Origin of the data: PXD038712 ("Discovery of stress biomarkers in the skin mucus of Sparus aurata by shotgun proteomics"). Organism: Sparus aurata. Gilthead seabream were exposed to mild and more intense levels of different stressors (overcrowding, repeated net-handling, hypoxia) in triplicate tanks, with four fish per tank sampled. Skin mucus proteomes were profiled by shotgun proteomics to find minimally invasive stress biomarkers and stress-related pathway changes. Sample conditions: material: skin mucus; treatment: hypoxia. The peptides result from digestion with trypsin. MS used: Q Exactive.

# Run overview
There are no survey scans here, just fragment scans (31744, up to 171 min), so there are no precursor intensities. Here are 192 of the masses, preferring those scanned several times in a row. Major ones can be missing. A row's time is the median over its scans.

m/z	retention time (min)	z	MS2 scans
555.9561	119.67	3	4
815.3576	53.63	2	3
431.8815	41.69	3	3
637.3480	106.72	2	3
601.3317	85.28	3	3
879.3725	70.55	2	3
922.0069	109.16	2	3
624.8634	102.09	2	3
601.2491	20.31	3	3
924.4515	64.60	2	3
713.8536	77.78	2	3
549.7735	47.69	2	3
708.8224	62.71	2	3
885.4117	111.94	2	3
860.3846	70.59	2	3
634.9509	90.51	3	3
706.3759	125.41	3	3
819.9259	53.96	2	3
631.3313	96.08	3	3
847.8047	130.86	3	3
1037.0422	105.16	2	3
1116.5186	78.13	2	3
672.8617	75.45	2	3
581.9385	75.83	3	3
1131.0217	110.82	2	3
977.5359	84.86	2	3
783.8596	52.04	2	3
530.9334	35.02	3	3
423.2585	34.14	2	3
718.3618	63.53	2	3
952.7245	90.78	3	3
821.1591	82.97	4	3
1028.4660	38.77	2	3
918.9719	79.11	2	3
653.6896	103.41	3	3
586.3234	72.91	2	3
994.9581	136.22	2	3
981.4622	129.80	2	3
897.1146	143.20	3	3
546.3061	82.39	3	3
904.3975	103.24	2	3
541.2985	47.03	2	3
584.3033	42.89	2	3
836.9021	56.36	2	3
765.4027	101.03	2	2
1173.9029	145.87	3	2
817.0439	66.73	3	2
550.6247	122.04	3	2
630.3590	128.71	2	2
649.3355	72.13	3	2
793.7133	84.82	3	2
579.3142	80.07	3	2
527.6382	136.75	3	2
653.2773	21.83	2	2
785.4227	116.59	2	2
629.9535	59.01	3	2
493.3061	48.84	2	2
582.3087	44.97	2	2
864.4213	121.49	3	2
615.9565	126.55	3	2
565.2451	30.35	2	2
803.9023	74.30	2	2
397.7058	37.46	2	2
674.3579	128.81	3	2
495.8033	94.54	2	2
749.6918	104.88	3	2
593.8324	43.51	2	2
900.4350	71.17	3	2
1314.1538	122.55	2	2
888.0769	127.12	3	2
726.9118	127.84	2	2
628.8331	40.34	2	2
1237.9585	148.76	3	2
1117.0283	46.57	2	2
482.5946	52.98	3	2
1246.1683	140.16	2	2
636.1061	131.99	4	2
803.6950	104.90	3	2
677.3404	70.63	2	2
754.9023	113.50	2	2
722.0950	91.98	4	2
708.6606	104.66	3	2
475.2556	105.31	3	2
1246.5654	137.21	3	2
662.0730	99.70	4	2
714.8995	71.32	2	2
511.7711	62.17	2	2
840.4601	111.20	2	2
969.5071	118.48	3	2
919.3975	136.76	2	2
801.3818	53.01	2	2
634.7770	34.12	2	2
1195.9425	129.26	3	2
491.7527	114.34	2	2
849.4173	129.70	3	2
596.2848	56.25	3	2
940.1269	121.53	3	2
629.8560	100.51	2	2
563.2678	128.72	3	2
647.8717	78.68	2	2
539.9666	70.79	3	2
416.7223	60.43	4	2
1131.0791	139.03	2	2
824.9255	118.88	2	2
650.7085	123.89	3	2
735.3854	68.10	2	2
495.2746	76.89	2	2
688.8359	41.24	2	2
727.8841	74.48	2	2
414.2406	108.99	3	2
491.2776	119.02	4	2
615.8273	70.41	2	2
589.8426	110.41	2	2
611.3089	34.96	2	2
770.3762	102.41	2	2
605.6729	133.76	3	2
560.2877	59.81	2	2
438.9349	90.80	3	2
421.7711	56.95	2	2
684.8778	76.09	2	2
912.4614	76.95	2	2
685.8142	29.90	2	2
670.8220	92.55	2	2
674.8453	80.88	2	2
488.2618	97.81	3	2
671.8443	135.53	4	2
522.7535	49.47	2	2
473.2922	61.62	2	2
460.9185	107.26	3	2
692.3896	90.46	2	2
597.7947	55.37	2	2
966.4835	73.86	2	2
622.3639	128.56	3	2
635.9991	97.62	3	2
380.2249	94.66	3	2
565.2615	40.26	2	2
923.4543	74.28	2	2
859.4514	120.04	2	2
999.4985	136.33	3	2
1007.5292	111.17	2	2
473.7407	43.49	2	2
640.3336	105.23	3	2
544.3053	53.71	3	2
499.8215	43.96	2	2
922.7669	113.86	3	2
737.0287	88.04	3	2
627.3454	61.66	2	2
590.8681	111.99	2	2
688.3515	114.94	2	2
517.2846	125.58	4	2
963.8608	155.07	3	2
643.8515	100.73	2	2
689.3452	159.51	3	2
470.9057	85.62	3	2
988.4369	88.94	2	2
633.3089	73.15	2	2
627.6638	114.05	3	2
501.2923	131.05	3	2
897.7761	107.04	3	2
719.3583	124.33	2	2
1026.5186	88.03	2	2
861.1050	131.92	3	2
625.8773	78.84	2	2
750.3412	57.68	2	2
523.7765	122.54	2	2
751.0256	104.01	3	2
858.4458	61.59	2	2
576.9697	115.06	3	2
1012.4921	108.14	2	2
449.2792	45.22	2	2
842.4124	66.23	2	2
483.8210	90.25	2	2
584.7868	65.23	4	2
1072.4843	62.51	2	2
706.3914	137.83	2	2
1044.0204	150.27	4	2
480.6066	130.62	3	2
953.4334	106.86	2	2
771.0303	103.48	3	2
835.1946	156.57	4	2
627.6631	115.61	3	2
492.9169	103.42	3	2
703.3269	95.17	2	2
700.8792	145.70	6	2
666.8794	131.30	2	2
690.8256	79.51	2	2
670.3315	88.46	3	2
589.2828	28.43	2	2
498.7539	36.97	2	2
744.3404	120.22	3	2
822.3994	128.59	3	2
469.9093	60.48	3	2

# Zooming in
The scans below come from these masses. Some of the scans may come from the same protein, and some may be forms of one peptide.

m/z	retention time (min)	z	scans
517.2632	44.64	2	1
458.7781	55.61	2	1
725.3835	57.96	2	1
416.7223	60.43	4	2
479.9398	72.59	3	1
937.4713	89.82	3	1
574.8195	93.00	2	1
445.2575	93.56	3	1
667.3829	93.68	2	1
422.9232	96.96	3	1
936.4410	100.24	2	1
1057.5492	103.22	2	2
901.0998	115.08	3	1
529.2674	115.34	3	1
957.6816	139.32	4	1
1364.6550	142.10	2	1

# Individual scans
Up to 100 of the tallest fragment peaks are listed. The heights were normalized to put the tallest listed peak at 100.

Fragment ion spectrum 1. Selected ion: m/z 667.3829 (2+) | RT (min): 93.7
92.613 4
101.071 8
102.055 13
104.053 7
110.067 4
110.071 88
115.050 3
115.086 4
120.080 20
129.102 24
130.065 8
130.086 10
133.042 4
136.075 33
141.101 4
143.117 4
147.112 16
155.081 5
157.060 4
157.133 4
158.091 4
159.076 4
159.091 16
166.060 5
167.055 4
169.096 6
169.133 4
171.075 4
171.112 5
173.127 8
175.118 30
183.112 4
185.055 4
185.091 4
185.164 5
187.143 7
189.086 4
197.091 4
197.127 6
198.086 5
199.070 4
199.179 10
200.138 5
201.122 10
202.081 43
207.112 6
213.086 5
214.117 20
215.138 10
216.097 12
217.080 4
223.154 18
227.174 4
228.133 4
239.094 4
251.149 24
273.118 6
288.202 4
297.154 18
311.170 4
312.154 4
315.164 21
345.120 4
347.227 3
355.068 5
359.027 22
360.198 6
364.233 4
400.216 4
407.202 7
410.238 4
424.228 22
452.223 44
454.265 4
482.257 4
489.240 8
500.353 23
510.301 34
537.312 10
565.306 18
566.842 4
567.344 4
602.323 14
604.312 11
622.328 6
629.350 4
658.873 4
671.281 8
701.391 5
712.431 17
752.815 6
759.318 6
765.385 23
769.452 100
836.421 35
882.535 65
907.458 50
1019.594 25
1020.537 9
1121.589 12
Matched peaks: 175.12 [y1], 288.20 [y2], 500.35 [y4], 712.43 [y6], 769.45 [y7], 882.54 [y8], 1019.59 [y9], 510.30 [y9^2+], 566.84 [y10^2+], 202.08 [b2], 315.16 [b3], 452.22 [b4], 565.31 [b5], 622.33 [b6], 360.20 [b7^2+], 158.09 [y1-NH3], 185.06 [b2-NH3], 297.15 [b3-H2O], 604.31 [b6-H2O], 424.23 [a4], 537.31 [a5], 143.12 [int(LG-CO)], 155.08 [int(GP)], 171.11 [int(LG)], 185.09 [int(PD-CO)], 199.18 [int(LL-CO)], 200.14 [int(NI-CO)], 213.09 [int(PD)], 223.15 [int(IH-CO)], 227.17 [int(LL)], 228.13 [int(NI)], 251.15 [int(IH)], 312.15 [int(PDV)], 364.23 [int(IHL)], 110.07 [immonium H], 567.34 [y10^2+ iso1]
Rank 1: SNIHLGPDVLLR
Conf.: 99%
Lower-ranked matches: none in contention
Protein: a variant or close relative of calpain-2 (LOC115597148, A0A671YQ70)

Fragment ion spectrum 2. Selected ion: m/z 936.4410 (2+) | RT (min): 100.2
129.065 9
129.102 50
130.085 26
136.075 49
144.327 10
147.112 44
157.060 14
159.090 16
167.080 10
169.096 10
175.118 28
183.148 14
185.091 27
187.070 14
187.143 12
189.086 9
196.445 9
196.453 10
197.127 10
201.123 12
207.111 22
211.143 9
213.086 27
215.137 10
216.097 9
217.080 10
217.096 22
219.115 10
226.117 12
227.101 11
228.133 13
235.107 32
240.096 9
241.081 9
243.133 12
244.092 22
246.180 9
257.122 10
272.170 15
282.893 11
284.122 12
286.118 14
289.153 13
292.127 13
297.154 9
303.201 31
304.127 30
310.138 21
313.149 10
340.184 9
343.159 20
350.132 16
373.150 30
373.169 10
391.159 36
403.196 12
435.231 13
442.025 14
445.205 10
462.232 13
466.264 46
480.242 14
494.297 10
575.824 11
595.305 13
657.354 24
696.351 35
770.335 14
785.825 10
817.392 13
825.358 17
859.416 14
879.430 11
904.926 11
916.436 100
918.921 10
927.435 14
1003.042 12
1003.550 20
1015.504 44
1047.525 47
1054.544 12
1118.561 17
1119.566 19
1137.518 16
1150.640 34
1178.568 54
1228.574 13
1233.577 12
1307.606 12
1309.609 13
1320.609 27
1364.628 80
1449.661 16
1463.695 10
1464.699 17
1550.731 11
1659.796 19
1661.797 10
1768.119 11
Matched peaks: 147.11 [y1], 246.18 [y2], 303.20 [y3], 466.26 [y4], 595.31 [y5], 696.35 [y6], 859.42 [y7], 916.44 [y8], 1015.50 [y9], 1178.57 [y10], 1307.61 [y11], 1364.63 [y12], 1463.70 [y13], 1550.73 [y14], 235.11 [b2], 129.10 [y1-H2O], 130.09 [y1-NH3], 217.10 [b2-H2O], 304.13 [b3-H2O], 391.16 [b4-H2O], 207.11 [a2], 927.44 [parent-H2O^2+], 350.13 [int(GEY)], 373.17 [int(SVGE)], 136.08 [immonium Y]
Rank 1: FSSSVGEYVGYTEYGVK
Conf.: 99%
Lower-ranked matches: none in contention
Protein: HLA class II histocompatibility antigen, DRB1-4 beta chain-like (LOC115577687, A0A671TU64)

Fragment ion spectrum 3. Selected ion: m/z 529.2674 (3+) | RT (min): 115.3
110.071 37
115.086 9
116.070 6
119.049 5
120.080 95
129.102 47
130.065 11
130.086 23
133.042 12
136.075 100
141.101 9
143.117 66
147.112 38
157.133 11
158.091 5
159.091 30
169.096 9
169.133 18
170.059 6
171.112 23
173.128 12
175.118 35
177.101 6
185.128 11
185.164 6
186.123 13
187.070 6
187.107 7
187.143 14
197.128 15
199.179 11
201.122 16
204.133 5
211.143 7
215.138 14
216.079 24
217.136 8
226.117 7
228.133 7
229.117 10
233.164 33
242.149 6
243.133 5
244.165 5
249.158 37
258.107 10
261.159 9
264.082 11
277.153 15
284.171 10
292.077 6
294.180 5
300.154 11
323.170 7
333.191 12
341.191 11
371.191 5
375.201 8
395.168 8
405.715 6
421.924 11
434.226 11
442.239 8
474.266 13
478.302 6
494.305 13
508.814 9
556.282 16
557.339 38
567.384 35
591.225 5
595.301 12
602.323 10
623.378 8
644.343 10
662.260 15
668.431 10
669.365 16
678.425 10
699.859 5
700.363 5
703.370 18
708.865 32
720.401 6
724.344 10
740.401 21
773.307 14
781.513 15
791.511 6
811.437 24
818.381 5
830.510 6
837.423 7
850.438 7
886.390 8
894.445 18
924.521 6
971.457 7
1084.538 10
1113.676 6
Matched peaks: 147.11 [y1], 204.13 [y2], 341.19 [y3], 442.24 [y4], 556.28 [y5], 669.37 [y6], 740.40 [y7], 811.44 [y8], 924.52 [y9], 292.08 [b2], 591.23 [b5], 662.26 [b6], 129.10 [y1-H2O], 130.09 [y1-NH3], 186.12 [y2-H2O], 187.11 [y2-NH3], 133.04 [a1], 264.08 [a2], 110.07 [immonium H]
Rank 1: C[Carbamidomethyl]MLDAALAALNTHGK
Conf.: 99%
Lower-ranked matches: none in contention
Protein: GCN1 activator of EIF2AK4 (GCN1, A0A671VNW3)

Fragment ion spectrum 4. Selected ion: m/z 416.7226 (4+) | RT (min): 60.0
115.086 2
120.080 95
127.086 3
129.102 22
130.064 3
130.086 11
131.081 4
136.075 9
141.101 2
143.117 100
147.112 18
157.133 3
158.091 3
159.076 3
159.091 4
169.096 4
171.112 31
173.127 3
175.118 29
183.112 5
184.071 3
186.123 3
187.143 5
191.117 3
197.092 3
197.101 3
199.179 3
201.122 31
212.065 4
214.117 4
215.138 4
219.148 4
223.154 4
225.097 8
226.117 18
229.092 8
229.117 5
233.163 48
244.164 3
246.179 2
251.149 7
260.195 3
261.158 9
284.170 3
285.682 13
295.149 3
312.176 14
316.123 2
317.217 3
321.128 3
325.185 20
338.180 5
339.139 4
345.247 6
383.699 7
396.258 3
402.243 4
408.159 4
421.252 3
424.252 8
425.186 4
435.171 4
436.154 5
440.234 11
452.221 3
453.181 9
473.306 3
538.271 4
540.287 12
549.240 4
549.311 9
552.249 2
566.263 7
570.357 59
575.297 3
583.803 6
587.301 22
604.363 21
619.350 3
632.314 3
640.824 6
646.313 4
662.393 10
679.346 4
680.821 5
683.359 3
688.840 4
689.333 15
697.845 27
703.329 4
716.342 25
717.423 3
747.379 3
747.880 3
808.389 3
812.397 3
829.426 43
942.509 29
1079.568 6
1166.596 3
Matched peaks: 175.12 [y1], 312.18 [y2], 440.23 [y3], 587.30 [y4], 716.34 [y5], 829.43 [y6], 942.51 [y7], 1079.57 [y8], 540.29 [y8^2+], 1166.60 [y9], 583.80 [y9^2+], 640.82 [y10^2+], 697.85 [y11^2+], 747.38 [y12^2+], 171.11 [b2], 158.09 [y1-NH3], 295.15 [y2-NH3], 812.40 [y6-NH3], 632.31 [y10-NH3^2+], 688.84 [y11-H2O^2+], 689.33 [y11-NH3^2+], 143.12 [a2], 186.12 [int(VN-CO)], 197.10 [int(SH-CO)], 214.12 [int(VN)], 223.15 [int(HL-CO)], 225.10 [int(SH)], 229.09 [int(NN)], 251.15 [int(HL)], 316.12 [int(NNS)], 321.13 [int(NSH-H2O)], 338.18 [int(SHL)], 339.14 [int(NSH)], 452.22 [int(NSHL)], 453.18 [int(NNSH)], 120.08 [immonium F], 747.88 [y12^2+ iso1]
Rank 1: VAVNNSHLLEFQHR
Conf.: 99%
Lower-ranked matches: none in contention
Protein: Galectin (LOC115597270, A0A671TPY3)

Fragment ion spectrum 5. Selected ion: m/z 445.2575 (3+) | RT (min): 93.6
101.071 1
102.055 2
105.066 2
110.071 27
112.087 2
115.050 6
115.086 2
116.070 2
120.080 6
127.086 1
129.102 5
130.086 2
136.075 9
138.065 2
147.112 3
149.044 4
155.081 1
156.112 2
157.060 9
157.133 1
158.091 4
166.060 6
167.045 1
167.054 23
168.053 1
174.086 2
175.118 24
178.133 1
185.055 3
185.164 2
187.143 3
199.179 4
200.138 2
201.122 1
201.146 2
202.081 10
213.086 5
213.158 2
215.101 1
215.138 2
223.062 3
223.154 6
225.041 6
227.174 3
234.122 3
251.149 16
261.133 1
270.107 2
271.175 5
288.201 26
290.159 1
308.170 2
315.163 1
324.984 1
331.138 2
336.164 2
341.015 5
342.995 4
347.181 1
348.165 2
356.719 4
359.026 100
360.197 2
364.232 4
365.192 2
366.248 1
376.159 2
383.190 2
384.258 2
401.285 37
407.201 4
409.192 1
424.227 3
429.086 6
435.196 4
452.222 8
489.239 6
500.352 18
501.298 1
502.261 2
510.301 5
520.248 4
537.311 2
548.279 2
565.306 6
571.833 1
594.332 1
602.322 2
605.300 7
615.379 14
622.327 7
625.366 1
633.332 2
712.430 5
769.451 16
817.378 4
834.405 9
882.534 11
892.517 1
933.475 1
Same neutral mass as scan 1, in a different charge state and at about the same time. Shared peaks include scan 1's b7^2+, y1, y2, y4, y6, y7, y8 and y9^2+.
Matched peaks: 175.12 [y1], 288.20 [y2], 401.29 [y3], 201.15 [y3^2+], 500.35 [y4], 615.38 [y5], 712.43 [y6], 356.72 [y6^2+], 769.45 [y7], 882.53 [y8], 510.30 [y9^2+], 202.08 [b2], 315.16 [b3], 452.22 [b4], 565.31 [b5], 622.33 [b6], 360.20 [b7^2+], 834.41 [b8], 933.48 [b9], 158.09 [y1-NH3], 271.18 [y2-NH3], 384.26 [y3-NH3], 501.30 [y9-H2O^2+], 185.06 [b2-NH3], 435.20 [b4-NH3], 548.28 [b5-NH3], 605.30 [b6-NH3], 817.38 [b8-NH3], 409.19 [b8-NH3^2+], 174.09 [a2], 424.23 [a4], 537.31 [a5], 594.33 [a6], 127.09 [int(GP-CO)], 155.08 [int(GP)], 185.16 [int(VL-CO)], 199.18 [int(LL-CO)], 213.09 [int(PD)], 213.16 [int(VL)], 215.10 [int(DV)], 223.15 [int(IH-CO)], 227.17 [int(LL)], 251.15 [int(IH)], 270.11 [int(GPD)], 308.17 [int(HLG)], 364.23 [int(IHL)], 365.19 [int(NIH)], 383.19 [int(LGPD)], 110.07 [immonium H], 112.09 [immonium R-NH3]
Rank 1: SNIHLGPDVLLR
Conf.: 99%
Lower-ranked matches: none in contention
Protein: a variant or close relative of calpain-2 (LOC115597148, A0A671YQ70)

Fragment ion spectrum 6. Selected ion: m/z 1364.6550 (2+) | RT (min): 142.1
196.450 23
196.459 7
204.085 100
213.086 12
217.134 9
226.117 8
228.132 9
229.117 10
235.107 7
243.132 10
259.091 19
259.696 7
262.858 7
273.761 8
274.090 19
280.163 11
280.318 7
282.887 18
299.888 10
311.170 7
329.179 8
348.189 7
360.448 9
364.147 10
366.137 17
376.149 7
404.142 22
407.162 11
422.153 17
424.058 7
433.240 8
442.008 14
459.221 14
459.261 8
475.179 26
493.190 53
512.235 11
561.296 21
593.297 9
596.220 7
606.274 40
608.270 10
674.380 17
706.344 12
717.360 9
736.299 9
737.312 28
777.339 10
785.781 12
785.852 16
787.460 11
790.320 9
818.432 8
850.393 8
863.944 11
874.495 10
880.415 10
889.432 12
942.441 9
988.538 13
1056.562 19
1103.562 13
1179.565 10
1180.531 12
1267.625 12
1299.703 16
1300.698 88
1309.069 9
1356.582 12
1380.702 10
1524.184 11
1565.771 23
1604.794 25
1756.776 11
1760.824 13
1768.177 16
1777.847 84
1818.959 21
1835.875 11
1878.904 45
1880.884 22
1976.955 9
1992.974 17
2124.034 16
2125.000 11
Matched peaks: 433.24 [y4], 561.30 [y5], 674.38 [y6], 787.46 [y7], 874.50 [y8], 988.54 [y9], 1103.56 [y10], 1565.77 [y14], 1777.85 [y16], 889.43 [y16^2+], 1878.90 [y17], 259.09 [b2], 422.15 [b3], 493.19 [b4], 606.27 [b5], 737.31 [b6], 850.39 [b7], 329.18 [y3-NH3], 1760.82 [y16-NH3], 880.42 [y16-H2O^2+], 404.14 [b3-H2O], 475.18 [b4-H2O], 348.19 [int(YAI)], 364.15 [int(EYA)], 459.26 [int(IMLT)], 512.24 [int(PDGEL)]
Rank 1: EEYAIMLTPDGELYDNSIIQSAQK
Conf.: 99%
Lower-ranked matches: none in contention
Protein: GCN1 activator of EIF2AK4 (GCN1, A0A671VNW3)

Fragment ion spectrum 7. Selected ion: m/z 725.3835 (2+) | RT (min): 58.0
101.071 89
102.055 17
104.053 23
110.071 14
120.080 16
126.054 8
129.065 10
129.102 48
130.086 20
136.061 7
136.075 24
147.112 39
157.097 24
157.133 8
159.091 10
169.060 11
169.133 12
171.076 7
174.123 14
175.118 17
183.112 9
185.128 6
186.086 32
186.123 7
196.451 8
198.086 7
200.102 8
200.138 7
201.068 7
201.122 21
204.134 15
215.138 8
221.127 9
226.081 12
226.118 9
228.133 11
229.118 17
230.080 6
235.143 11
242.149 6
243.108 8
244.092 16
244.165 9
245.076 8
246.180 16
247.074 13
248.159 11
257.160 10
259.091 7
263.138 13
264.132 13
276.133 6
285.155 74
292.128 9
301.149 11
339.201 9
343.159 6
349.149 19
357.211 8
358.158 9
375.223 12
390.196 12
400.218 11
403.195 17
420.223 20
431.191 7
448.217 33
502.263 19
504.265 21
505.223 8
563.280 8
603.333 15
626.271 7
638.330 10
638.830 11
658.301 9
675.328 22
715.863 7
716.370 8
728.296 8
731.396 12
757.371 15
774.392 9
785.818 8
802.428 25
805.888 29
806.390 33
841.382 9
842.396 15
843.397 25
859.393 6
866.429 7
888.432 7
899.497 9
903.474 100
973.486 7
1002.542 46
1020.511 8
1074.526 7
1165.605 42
Matched peaks: 147.11 [y1], 246.18 [y2], 375.22 [y3], 504.27 [y4], 603.33 [y5], 731.40 [y6], 802.43 [y7], 903.47 [y8], 1002.54 [y9], 1165.61 [y10], 157.10 [b2], 285.16 [b3], 448.22 [b4], 130.09 [y1-NH3], 357.21 [y3-H2O], 638.33 [y11-H2O^2+], 431.19 [b4-NH3], 129.10 [a2], 257.16 [a3], 420.22 [a4], 716.37 [parent-H2O^2+], 301.15 [int(TAQ)], 349.15 [int(GQY)], 358.16 [int(VEE)], 400.22 [int(VTAQ)], 101.07 [immonium Q], 102.06 [immonium E], 136.08 [immonium Y], 638.83 [y11-H2O^2+ iso1]
Rank 1: VGQYVTAQVEEVK
Conf.: 99%
Lower-ranked matches: none in contention
Protein: Protein RRP5 homolog (PDCD11, A0A671UAU2)

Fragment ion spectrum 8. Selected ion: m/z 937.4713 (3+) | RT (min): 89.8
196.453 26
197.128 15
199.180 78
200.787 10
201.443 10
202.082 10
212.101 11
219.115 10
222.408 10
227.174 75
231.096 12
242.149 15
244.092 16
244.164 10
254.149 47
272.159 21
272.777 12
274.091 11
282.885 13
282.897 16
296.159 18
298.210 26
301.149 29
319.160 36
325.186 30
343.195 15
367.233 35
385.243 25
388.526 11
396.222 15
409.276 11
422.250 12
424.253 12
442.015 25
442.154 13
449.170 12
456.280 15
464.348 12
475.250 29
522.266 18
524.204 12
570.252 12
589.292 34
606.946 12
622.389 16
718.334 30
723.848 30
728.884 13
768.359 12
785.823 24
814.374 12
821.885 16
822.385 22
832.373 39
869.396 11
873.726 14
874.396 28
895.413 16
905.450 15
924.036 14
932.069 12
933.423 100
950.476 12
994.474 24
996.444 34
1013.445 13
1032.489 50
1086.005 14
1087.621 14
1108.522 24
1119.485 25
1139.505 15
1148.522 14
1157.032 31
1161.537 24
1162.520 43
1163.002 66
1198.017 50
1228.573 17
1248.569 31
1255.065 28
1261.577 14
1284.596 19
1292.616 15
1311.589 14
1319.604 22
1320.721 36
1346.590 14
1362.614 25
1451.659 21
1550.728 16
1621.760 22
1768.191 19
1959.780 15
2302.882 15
Matched peaks: 319.16 [y3], 475.25 [y5], 589.29 [y6], 718.33 [y7], 832.37 [y8], 933.42 [y9], 1032.49 [y10], 1161.54 [y11], 1248.57 [y12], 1362.61 [y13], 1086.01 [y21^2+], 1157.03 [y23^2+], 1292.62 [y26^2+], 227.17 [b2], 298.21 [b3], 385.24 [b4], 1320.72 [b14], 301.15 [y3-H2O], 814.37 [y8-H2O], 1148.52 [y23-NH3^2+], 367.23 [b4-H2O], 622.39 [b7-H2O], 1087.62 [b12-H2O], 199.18 [a2], 242.15 [int(ALG)], 254.15 [int(LAS-H2O)], 272.16 [int(LAS)], 343.20 [int(ASLA)]
Rank 1: LLASLAALGHSASQQNSEVTNENGVGDK
Conf.: 99%
Lower-ranked matches: none in contention
Protein: N-alpha-acetyltransferase 25, NatB auxiliary subunit (NAA25, A0A671UG68)

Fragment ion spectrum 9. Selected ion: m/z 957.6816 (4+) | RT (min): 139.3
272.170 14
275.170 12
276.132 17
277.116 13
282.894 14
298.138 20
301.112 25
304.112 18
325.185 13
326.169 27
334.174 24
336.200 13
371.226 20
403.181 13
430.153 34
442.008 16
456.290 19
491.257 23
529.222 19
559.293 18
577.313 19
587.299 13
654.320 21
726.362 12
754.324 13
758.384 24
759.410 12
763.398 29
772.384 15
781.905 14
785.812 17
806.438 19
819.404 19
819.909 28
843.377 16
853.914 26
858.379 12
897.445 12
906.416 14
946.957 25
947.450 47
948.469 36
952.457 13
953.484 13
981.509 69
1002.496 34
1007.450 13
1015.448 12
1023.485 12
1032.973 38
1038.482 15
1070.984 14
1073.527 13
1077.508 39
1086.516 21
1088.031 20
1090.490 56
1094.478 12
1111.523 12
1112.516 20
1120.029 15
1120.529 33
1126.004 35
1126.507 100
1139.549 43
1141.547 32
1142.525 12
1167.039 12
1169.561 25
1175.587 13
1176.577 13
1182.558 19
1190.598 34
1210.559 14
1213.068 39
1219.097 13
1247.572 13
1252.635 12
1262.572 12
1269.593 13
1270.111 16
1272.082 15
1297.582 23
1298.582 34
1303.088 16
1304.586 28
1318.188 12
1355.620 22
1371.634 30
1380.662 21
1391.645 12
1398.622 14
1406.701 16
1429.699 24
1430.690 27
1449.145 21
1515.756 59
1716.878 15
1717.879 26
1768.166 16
Matched peaks: 272.17 [y2], 1002.50 [y8], 1139.55 [y9], 1252.64 [y10], 772.38 [y12^2+], 853.91 [y13^2+], 946.96 [y14^2+], 1032.97 [y16^2+], 1090.49 [y17^2+], 1126.00 [y18^2+], 1182.56 [y19^2+], 1304.59 [y21^2+], 1398.62 [y23^2+], 1449.15 [y24^2+], 301.11 [b3], 430.15 [b4], 529.22 [b5], 897.45 [y7-H2O], 304.11 [int(TSD)], 403.18 [int(VTSD)]
Rank 1: DGQEVTSDVTSTDELADGDWYYQIHSHLEYTPR
Conf.: 99%
Lower-ranked matches: none in contention
Protein: HLA class II histocompatibility antigen, DRB1-4 beta chain-like (LOC115577687, A0A671TU64)

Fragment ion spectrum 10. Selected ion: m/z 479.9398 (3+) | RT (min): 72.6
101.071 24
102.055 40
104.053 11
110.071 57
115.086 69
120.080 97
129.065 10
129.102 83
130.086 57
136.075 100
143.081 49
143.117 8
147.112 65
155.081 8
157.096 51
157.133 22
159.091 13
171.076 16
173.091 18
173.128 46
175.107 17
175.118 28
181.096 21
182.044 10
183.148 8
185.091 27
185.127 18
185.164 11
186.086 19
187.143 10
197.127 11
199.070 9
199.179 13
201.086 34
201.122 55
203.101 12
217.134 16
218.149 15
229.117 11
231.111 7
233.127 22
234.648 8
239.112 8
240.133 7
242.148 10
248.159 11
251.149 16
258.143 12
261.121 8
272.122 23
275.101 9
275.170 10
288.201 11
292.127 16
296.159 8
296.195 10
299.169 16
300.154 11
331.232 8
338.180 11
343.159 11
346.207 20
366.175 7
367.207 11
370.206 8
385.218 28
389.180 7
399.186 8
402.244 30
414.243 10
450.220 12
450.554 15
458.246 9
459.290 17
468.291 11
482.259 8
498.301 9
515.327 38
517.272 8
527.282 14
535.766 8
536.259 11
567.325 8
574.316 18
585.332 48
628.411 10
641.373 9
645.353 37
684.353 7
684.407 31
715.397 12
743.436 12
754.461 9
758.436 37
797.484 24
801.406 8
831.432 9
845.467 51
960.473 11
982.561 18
Matched peaks: 147.11 [y1], 248.16 [y2], 385.22 [y3], 498.30 [y4], 585.33 [y5], 797.48 [y7], 982.56 [y9], 143.08 [b2], 272.12 [b3], 343.16 [b4], 129.10 [y1-H2O], 130.09 [y1-NH3], 367.21 [y3-H2O], 567.33 [y5-H2O], 115.09 [a2], 242.15 [int(ALG)], 299.17 [int(LGQ)], 338.18 [int(SIH)], 370.21 [int(ALGQ)], 101.07 [immonium Q], 102.06 [immonium E], 110.07 [immonium H]
Rank 1: AAEALGQLVSIHTK
Conf.: 99%
Lower-ranked matches: none in contention
Protein: GCN1 activator of EIF2AK4 (GCN1, A0A671VNW3)
Likely co-fragmented peptide: ISLADIAQK, 2+, precursor 479.78. Ions: 201.12 [b2], 275.17 [y2], 346.21 [y3], 459.29 [y4], 574.32 [y5], 645.35 [y6], 758.44 [y7], 845.47 [y8]

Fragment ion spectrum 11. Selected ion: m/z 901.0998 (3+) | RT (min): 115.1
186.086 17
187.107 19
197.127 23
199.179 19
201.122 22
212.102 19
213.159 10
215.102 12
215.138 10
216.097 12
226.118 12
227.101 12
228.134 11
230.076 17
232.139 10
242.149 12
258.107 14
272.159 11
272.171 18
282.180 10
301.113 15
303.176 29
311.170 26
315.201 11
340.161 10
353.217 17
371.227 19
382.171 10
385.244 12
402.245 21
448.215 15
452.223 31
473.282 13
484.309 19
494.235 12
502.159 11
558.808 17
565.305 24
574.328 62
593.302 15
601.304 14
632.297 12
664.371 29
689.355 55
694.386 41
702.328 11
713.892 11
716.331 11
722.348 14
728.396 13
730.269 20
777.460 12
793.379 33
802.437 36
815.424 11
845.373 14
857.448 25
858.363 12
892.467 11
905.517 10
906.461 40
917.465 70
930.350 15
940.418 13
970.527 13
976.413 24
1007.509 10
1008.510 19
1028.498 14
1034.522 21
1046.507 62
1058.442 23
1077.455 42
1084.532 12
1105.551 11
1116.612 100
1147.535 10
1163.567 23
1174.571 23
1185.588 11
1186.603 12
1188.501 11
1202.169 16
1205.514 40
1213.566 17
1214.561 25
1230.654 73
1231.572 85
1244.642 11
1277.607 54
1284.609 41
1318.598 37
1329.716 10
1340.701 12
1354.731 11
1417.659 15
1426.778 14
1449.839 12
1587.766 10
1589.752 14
Matched peaks: 303.18 [y2], 402.25 [y3], 473.28 [y4], 574.33 [y5], 689.36 [y6], 802.44 [y7], 917.47 [y8], 1046.51 [y9], 1174.57 [y10], 1417.66 [y12], 1084.53 [b9], 1213.57 [b10], 1284.61 [b11], 1028.50 [y9-H2O], 1214.56 [y11-NH3], 282.18 [b5-H2O^2+], 199.18 [a2], 272.16 [int(TAV)], 502.16 [int(PEC[Carbamidomethyl]D)], 730.27 [int(PEC[Carbamidomethyl]DLD)]
Rank 1: LLKPEC[Carbamidomethyl]DLDEAWGQEDLDTAVQR
Conf.: 99%
Lower-ranked matches: none in contention
Protein: GCN1 activator of EIF2AK4 (GCN1, A0A671VNW3)
Likely co-fragmented peptide: NLEHVEALQENPVNPNQIVIGYGR, 3+, precursor 901.80. Ions: 228.13 [b2], 232.14 [y2], 452.22 [y4], 494.24 [b4], 565.31 [y5], 593.30 [b5], 664.37 [y6], 722.35 [b6], 777.46 [y7], 793.38 [b7], 905.52 [y8], 906.46 [b8], 1034.52 [b9], 1116.61 [y10], 1163.57 [b10], 1230.65 [y11], 1277.61 [b11], 1329.72 [y12], 1426.78 [y13], 1587.77 [b14]

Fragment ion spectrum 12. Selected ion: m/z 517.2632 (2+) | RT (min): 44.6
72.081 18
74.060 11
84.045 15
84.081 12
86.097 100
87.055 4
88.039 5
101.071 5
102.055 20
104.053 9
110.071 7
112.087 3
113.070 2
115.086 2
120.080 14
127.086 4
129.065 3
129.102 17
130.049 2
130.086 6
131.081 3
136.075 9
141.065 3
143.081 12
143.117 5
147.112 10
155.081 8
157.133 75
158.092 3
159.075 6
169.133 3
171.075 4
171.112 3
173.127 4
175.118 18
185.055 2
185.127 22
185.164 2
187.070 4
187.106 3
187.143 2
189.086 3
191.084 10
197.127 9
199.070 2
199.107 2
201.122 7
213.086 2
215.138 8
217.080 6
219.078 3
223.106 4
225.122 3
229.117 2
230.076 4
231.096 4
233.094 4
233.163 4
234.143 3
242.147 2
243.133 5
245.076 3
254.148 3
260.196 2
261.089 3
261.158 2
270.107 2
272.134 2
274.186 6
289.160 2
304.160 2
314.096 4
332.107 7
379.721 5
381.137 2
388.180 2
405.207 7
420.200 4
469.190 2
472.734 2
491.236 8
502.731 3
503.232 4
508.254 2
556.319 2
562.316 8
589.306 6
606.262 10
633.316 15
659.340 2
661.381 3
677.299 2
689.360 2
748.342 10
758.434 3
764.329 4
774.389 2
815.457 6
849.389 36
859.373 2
Matched peaks: 175.12 [y1], 304.16 [y2], 405.21 [y3], 633.32 [y5], 748.34 [y6], 849.39 [y7], 185.13 [b2], 158.09 [y1-NH3], 388.18 [y3-NH3], 472.73 [y8-H2O^2+], 157.13 [a2], 508.25 [parent-H2O^2+], 314.10 [int(TDD-H2O)], 332.11 [int(TDD)], 74.06 [immonium T], 84.05 [immonium E-H2O], 86.10 [immonium L/I], 88.04 [immonium D], 102.06 [immonium E], 112.09 [immonium R-NH3]
Rank 1: AITDDITER
Conf.: 99%
Lower-ranked matches: none in contention
Protein: Zgc:152891 (zgc:152891, A0A671UZ76)

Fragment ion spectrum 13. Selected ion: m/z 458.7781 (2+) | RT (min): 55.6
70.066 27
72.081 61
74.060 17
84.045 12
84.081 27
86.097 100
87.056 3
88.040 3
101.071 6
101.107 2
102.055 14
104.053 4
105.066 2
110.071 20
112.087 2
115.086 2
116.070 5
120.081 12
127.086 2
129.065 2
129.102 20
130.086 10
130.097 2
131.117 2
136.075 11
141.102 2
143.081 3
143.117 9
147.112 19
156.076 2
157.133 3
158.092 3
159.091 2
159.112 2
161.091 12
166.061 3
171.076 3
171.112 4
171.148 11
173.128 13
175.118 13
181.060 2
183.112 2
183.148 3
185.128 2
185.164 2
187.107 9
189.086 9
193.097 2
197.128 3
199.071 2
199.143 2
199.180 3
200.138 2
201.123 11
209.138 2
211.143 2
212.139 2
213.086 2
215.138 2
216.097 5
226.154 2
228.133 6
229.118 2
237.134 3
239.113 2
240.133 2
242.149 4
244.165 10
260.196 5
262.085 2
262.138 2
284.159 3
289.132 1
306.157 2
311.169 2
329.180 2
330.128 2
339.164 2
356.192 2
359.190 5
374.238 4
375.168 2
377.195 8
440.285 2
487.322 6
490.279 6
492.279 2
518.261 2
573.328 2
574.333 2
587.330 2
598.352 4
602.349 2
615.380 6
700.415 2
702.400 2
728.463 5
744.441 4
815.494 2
Matched peaks: 147.11 [y1], 260.20 [y2], 374.24 [y3], 487.32 [y4], 244.17 [y4^2+], 615.38 [y5], 728.46 [y6], 815.49 [y7], 189.09 [b2], 129.10 [y1-H2O], 130.09 [y1-NH3], 598.35 [y5-NH3], 171.08 [b2-H2O], 284.16 [b3-H2O], 74.06 [a1], 161.09 [a2], 311.17 [int(SLQ-H2O)], 329.18 [int(SLQ)], 356.19 [int(QIN)], 84.05 [immonium Q-NH3], 84.08 [immonium K-NH3], 86.10 [immonium L/I], 87.06 [immonium N], 101.07 [immonium Q], 101.11 [immonium K]
Rank 1: TSLQINLK
Conf.: 99%
Lower-ranked matches: none in contention
Protein: Zgc:152891 (zgc:152891, A0A671UZ76)

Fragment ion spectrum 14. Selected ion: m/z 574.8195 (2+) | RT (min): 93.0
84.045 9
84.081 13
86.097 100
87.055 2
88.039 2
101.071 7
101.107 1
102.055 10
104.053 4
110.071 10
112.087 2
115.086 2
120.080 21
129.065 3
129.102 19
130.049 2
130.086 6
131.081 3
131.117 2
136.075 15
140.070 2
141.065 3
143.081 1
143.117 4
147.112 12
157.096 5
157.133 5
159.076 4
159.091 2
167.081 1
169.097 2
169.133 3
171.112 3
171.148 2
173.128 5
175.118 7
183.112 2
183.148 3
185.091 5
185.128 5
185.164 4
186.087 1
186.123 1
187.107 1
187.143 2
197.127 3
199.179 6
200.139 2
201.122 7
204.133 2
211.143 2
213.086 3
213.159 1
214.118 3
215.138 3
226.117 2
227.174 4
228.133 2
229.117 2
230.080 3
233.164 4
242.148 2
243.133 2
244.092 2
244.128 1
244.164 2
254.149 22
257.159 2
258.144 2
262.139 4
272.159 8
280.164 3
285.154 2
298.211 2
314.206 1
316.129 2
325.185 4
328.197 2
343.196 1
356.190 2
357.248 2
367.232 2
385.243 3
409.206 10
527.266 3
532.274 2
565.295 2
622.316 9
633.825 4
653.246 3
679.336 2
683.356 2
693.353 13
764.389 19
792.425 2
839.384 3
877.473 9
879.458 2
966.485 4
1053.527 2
Matched peaks: 147.11 [y1], 262.14 [y2], 409.21 [y3], 565.30 [y5], 622.32 [y6], 693.35 [y7], 764.39 [y8], 877.47 [y9], 159.08 [b2], 272.16 [b3], 385.24 [b4], 129.10 [y1-H2O], 130.09 [y1-NH3], 244.13 [y2-H2O], 141.07 [b2-H2O], 254.15 [b3-H2O], 367.23 [b4-H2O], 131.08 [a2], 244.16 [a3], 357.25 [a4], 101.07 [int(AG-CO)], 115.09 [int(AA-CO)], 129.07 [int(AG)], 143.08 [int(AA)], 157.10 [int(GV)], 157.13 [int(LA-CO)], 173.13 [int(SL-CO)], 183.11 [int(SL-H2O)], 185.13 [int(LA)], 186.09 [int(AGG)], 199.18 [int(LL-CO)], 201.12 [int(SL)], 214.12 [int(GGV)], 227.17 [int(LL)], 285.15 [int(AGGV)], 298.21 [int(LLA)], 314.21 [int(SLL)], 84.08 [immonium K-NH3], 86.10 [immonium L/I], 88.04 [immonium D], 101.11 [immonium K], 120.08 [immonium F]
Rank 1: ASLLAAGGVFDK
Conf.: 99%
Lower-ranked matches: none in contention
Protein: Zgc:152891 (zgc:152891, A0A671UZ76)

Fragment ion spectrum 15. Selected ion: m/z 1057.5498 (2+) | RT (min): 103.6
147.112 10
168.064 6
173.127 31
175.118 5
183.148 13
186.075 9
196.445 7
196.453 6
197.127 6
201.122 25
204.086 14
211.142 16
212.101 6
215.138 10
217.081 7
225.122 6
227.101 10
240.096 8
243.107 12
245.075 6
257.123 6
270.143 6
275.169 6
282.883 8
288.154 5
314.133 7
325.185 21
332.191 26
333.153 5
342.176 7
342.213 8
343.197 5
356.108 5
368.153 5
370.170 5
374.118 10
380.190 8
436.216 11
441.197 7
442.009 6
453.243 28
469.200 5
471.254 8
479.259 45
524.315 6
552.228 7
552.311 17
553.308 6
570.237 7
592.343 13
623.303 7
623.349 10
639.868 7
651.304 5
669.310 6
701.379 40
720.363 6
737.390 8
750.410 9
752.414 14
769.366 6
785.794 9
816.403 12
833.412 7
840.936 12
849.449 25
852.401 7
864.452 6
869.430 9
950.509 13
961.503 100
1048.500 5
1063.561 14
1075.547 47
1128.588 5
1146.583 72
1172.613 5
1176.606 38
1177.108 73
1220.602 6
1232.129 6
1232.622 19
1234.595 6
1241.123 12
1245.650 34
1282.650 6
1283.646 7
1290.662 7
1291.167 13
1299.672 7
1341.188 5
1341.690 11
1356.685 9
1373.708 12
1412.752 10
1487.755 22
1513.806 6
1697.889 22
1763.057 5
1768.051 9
Matched peaks: 147.11 [y1], 275.17 [y3], 332.19 [y4], 479.26 [y5], 592.34 [y6], 750.41 [y8], 864.45 [y9], 961.50 [y10], 1075.55 [y11], 1146.58 [y12], 1245.65 [y13], 1373.71 [y14], 1487.76 [y15], 1697.89 [y17], 849.45 [y17^2+], 201.12 [b2], 288.15 [b3], 869.43 [b8], 1356.69 [y14-NH3], 840.94 [y17-NH3^2+], 270.14 [b3-H2O], 852.40 [b8-NH3], 1232.62 [b12-H2O], 173.13 [a2], 183.15 [int(PL-CO)], 211.14 [int(PL)], 212.10 [int(NP)], 217.08 [int(SE)], 227.10 [int(EP)], 243.11 [int(NQ)], 314.13 [int(SEP)], 325.19 [int(PLN)], 333.15 [int(FGGA)], 342.18 [int(NQV)], 370.17 [int(PNSA)], 453.24 [int(PLNQ)], 552.31 [int(PLNQV)], 623.35 [int(PLNQVA)]
Rank 1: TVSEPLNQVANPNSAIFGGAK
Conf.: 99%
Lower-ranked matches: none in contention
Protein: Eukaryotic translation initiation factor 4H (EIF4H, A0A671TVN6)

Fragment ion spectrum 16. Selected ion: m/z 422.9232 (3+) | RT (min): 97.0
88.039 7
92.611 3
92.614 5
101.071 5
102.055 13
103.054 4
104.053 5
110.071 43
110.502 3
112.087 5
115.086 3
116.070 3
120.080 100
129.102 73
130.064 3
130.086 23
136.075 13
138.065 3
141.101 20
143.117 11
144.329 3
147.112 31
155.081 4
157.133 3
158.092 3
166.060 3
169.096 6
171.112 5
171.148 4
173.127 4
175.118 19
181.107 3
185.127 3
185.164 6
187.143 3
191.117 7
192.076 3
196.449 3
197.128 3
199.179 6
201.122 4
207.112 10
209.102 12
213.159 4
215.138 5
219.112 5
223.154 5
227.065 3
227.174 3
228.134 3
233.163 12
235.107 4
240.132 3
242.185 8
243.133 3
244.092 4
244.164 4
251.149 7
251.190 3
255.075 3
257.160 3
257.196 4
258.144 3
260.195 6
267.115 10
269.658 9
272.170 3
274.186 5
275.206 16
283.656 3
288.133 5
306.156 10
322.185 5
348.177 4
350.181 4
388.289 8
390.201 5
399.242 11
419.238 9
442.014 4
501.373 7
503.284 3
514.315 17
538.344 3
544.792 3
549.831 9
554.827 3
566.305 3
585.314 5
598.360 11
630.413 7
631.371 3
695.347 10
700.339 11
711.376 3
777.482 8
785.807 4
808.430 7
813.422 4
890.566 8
Matched peaks: 147.11 [y1], 275.21 [y2], 388.29 [y3], 501.37 [y4], 251.19 [y4^2+], 630.41 [y5], 777.48 [y6], 890.57 [y7], 514.32 [y8^2+], 549.83 [y9^2+], 598.36 [y10^2+], 399.24 [y10^3+], 169.10 [b2], 240.13 [b3], 129.10 [y1-H2O], 130.09 [y1-NH3], 257.20 [y2-H2O], 141.10 [a2], 306.16 [int(PAH)], 322.19 [int(AHL)], 390.20 [int(LFE)], 419.24 [int(PAHL)], 503.28 [int(LFEI)], 566.31 [int(PAHLF)], 695.35 [int(PAHLFE)], 102.06 [immonium E], 110.07 [immonium H], 120.08 [immonium F]
Rank 1: APAHLFEIIKK
Conf.: 99%
Lower-ranked matches: none in contention
Protein: calpain-2 (LOC115597148, A0A671YQ70)

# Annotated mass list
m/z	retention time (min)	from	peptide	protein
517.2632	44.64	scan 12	AITDDITER	Zgc:152891 (A0A671UZ76)
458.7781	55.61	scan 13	TSLQINLK	Zgc:152891 (A0A671UZ76)
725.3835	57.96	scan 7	VGQYVTAQVEEVK	PDCD11
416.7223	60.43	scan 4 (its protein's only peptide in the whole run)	VAVNNSHLLEFQHR	Galectin (A0A671TPY3) (rests on one peptide)
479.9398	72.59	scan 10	AAEALGQLVSIHTK	GCN1
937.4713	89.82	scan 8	LLASLAALGHSASQQNSEVTNENGVGDK	NAA25
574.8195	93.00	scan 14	ASLLAAGGVFDK	Zgc:152891 (A0A671UZ76)
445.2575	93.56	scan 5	SNIHLGPDVLLR	a variant or close relative of calpain-2 (A0A671YQ70)
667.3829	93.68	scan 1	SNIHLGPDVLLR	a variant or close relative of calpain-2 (A0A671YQ70)
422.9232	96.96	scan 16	APAHLFEIIKK	calpain-2 (A0A671YQ70)
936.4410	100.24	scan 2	FSSSVGEYVGYTEYGVK	HLA class II histocompatibility antigen, DRB1-4 beta chain-like (A0A671TU64)
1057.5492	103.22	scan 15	TVSEPLNQVANPNSAIFGGAK	EIF4H
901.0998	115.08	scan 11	LLKPEC[Carbamidomethyl]DLDEAWGQEDLDTAVQR	GCN1
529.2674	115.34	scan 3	C[Carbamidomethyl]MLDAALAALNTHGK	GCN1
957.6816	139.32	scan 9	DGQEVTSDVTSTDELADGDWYYQIHSHLEYTPR	HLA class II histocompatibility antigen, DRB1-4 beta chain-like (A0A671TU64)
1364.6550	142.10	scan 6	EEYAIMLTPDGELYDNSIIQSAQK	GCN1

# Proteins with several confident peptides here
- Scans 1, 5 and 16: 2 peptides of calpain-2 (LOC115597148, A0A671YQ70) or of its close relatives.
- Scans 2 and 9: 2 peptides of HLA class II histocompatibility antigen, DRB1-4 beta chain-like (LOC115577687, A0A671TU64). These scans cover residues 55-71 and 149-181 of its 378 residues.
- Scans 3, 6, 10 and 11: 4 peptides of GCN1 activator of EIF2AK4 (GCN1, A0A671VNW3). These scans cover residues 749-772, 915-937, 1261-1275 and 2351-2364 of its 2656 residues.
- Scans 12, 13 and 14: 3 peptides of Zgc:152891 (zgc:152891, A0A671UZ76). These scans cover residues 477-484, 487-498 and 713-721 of its 743 residues.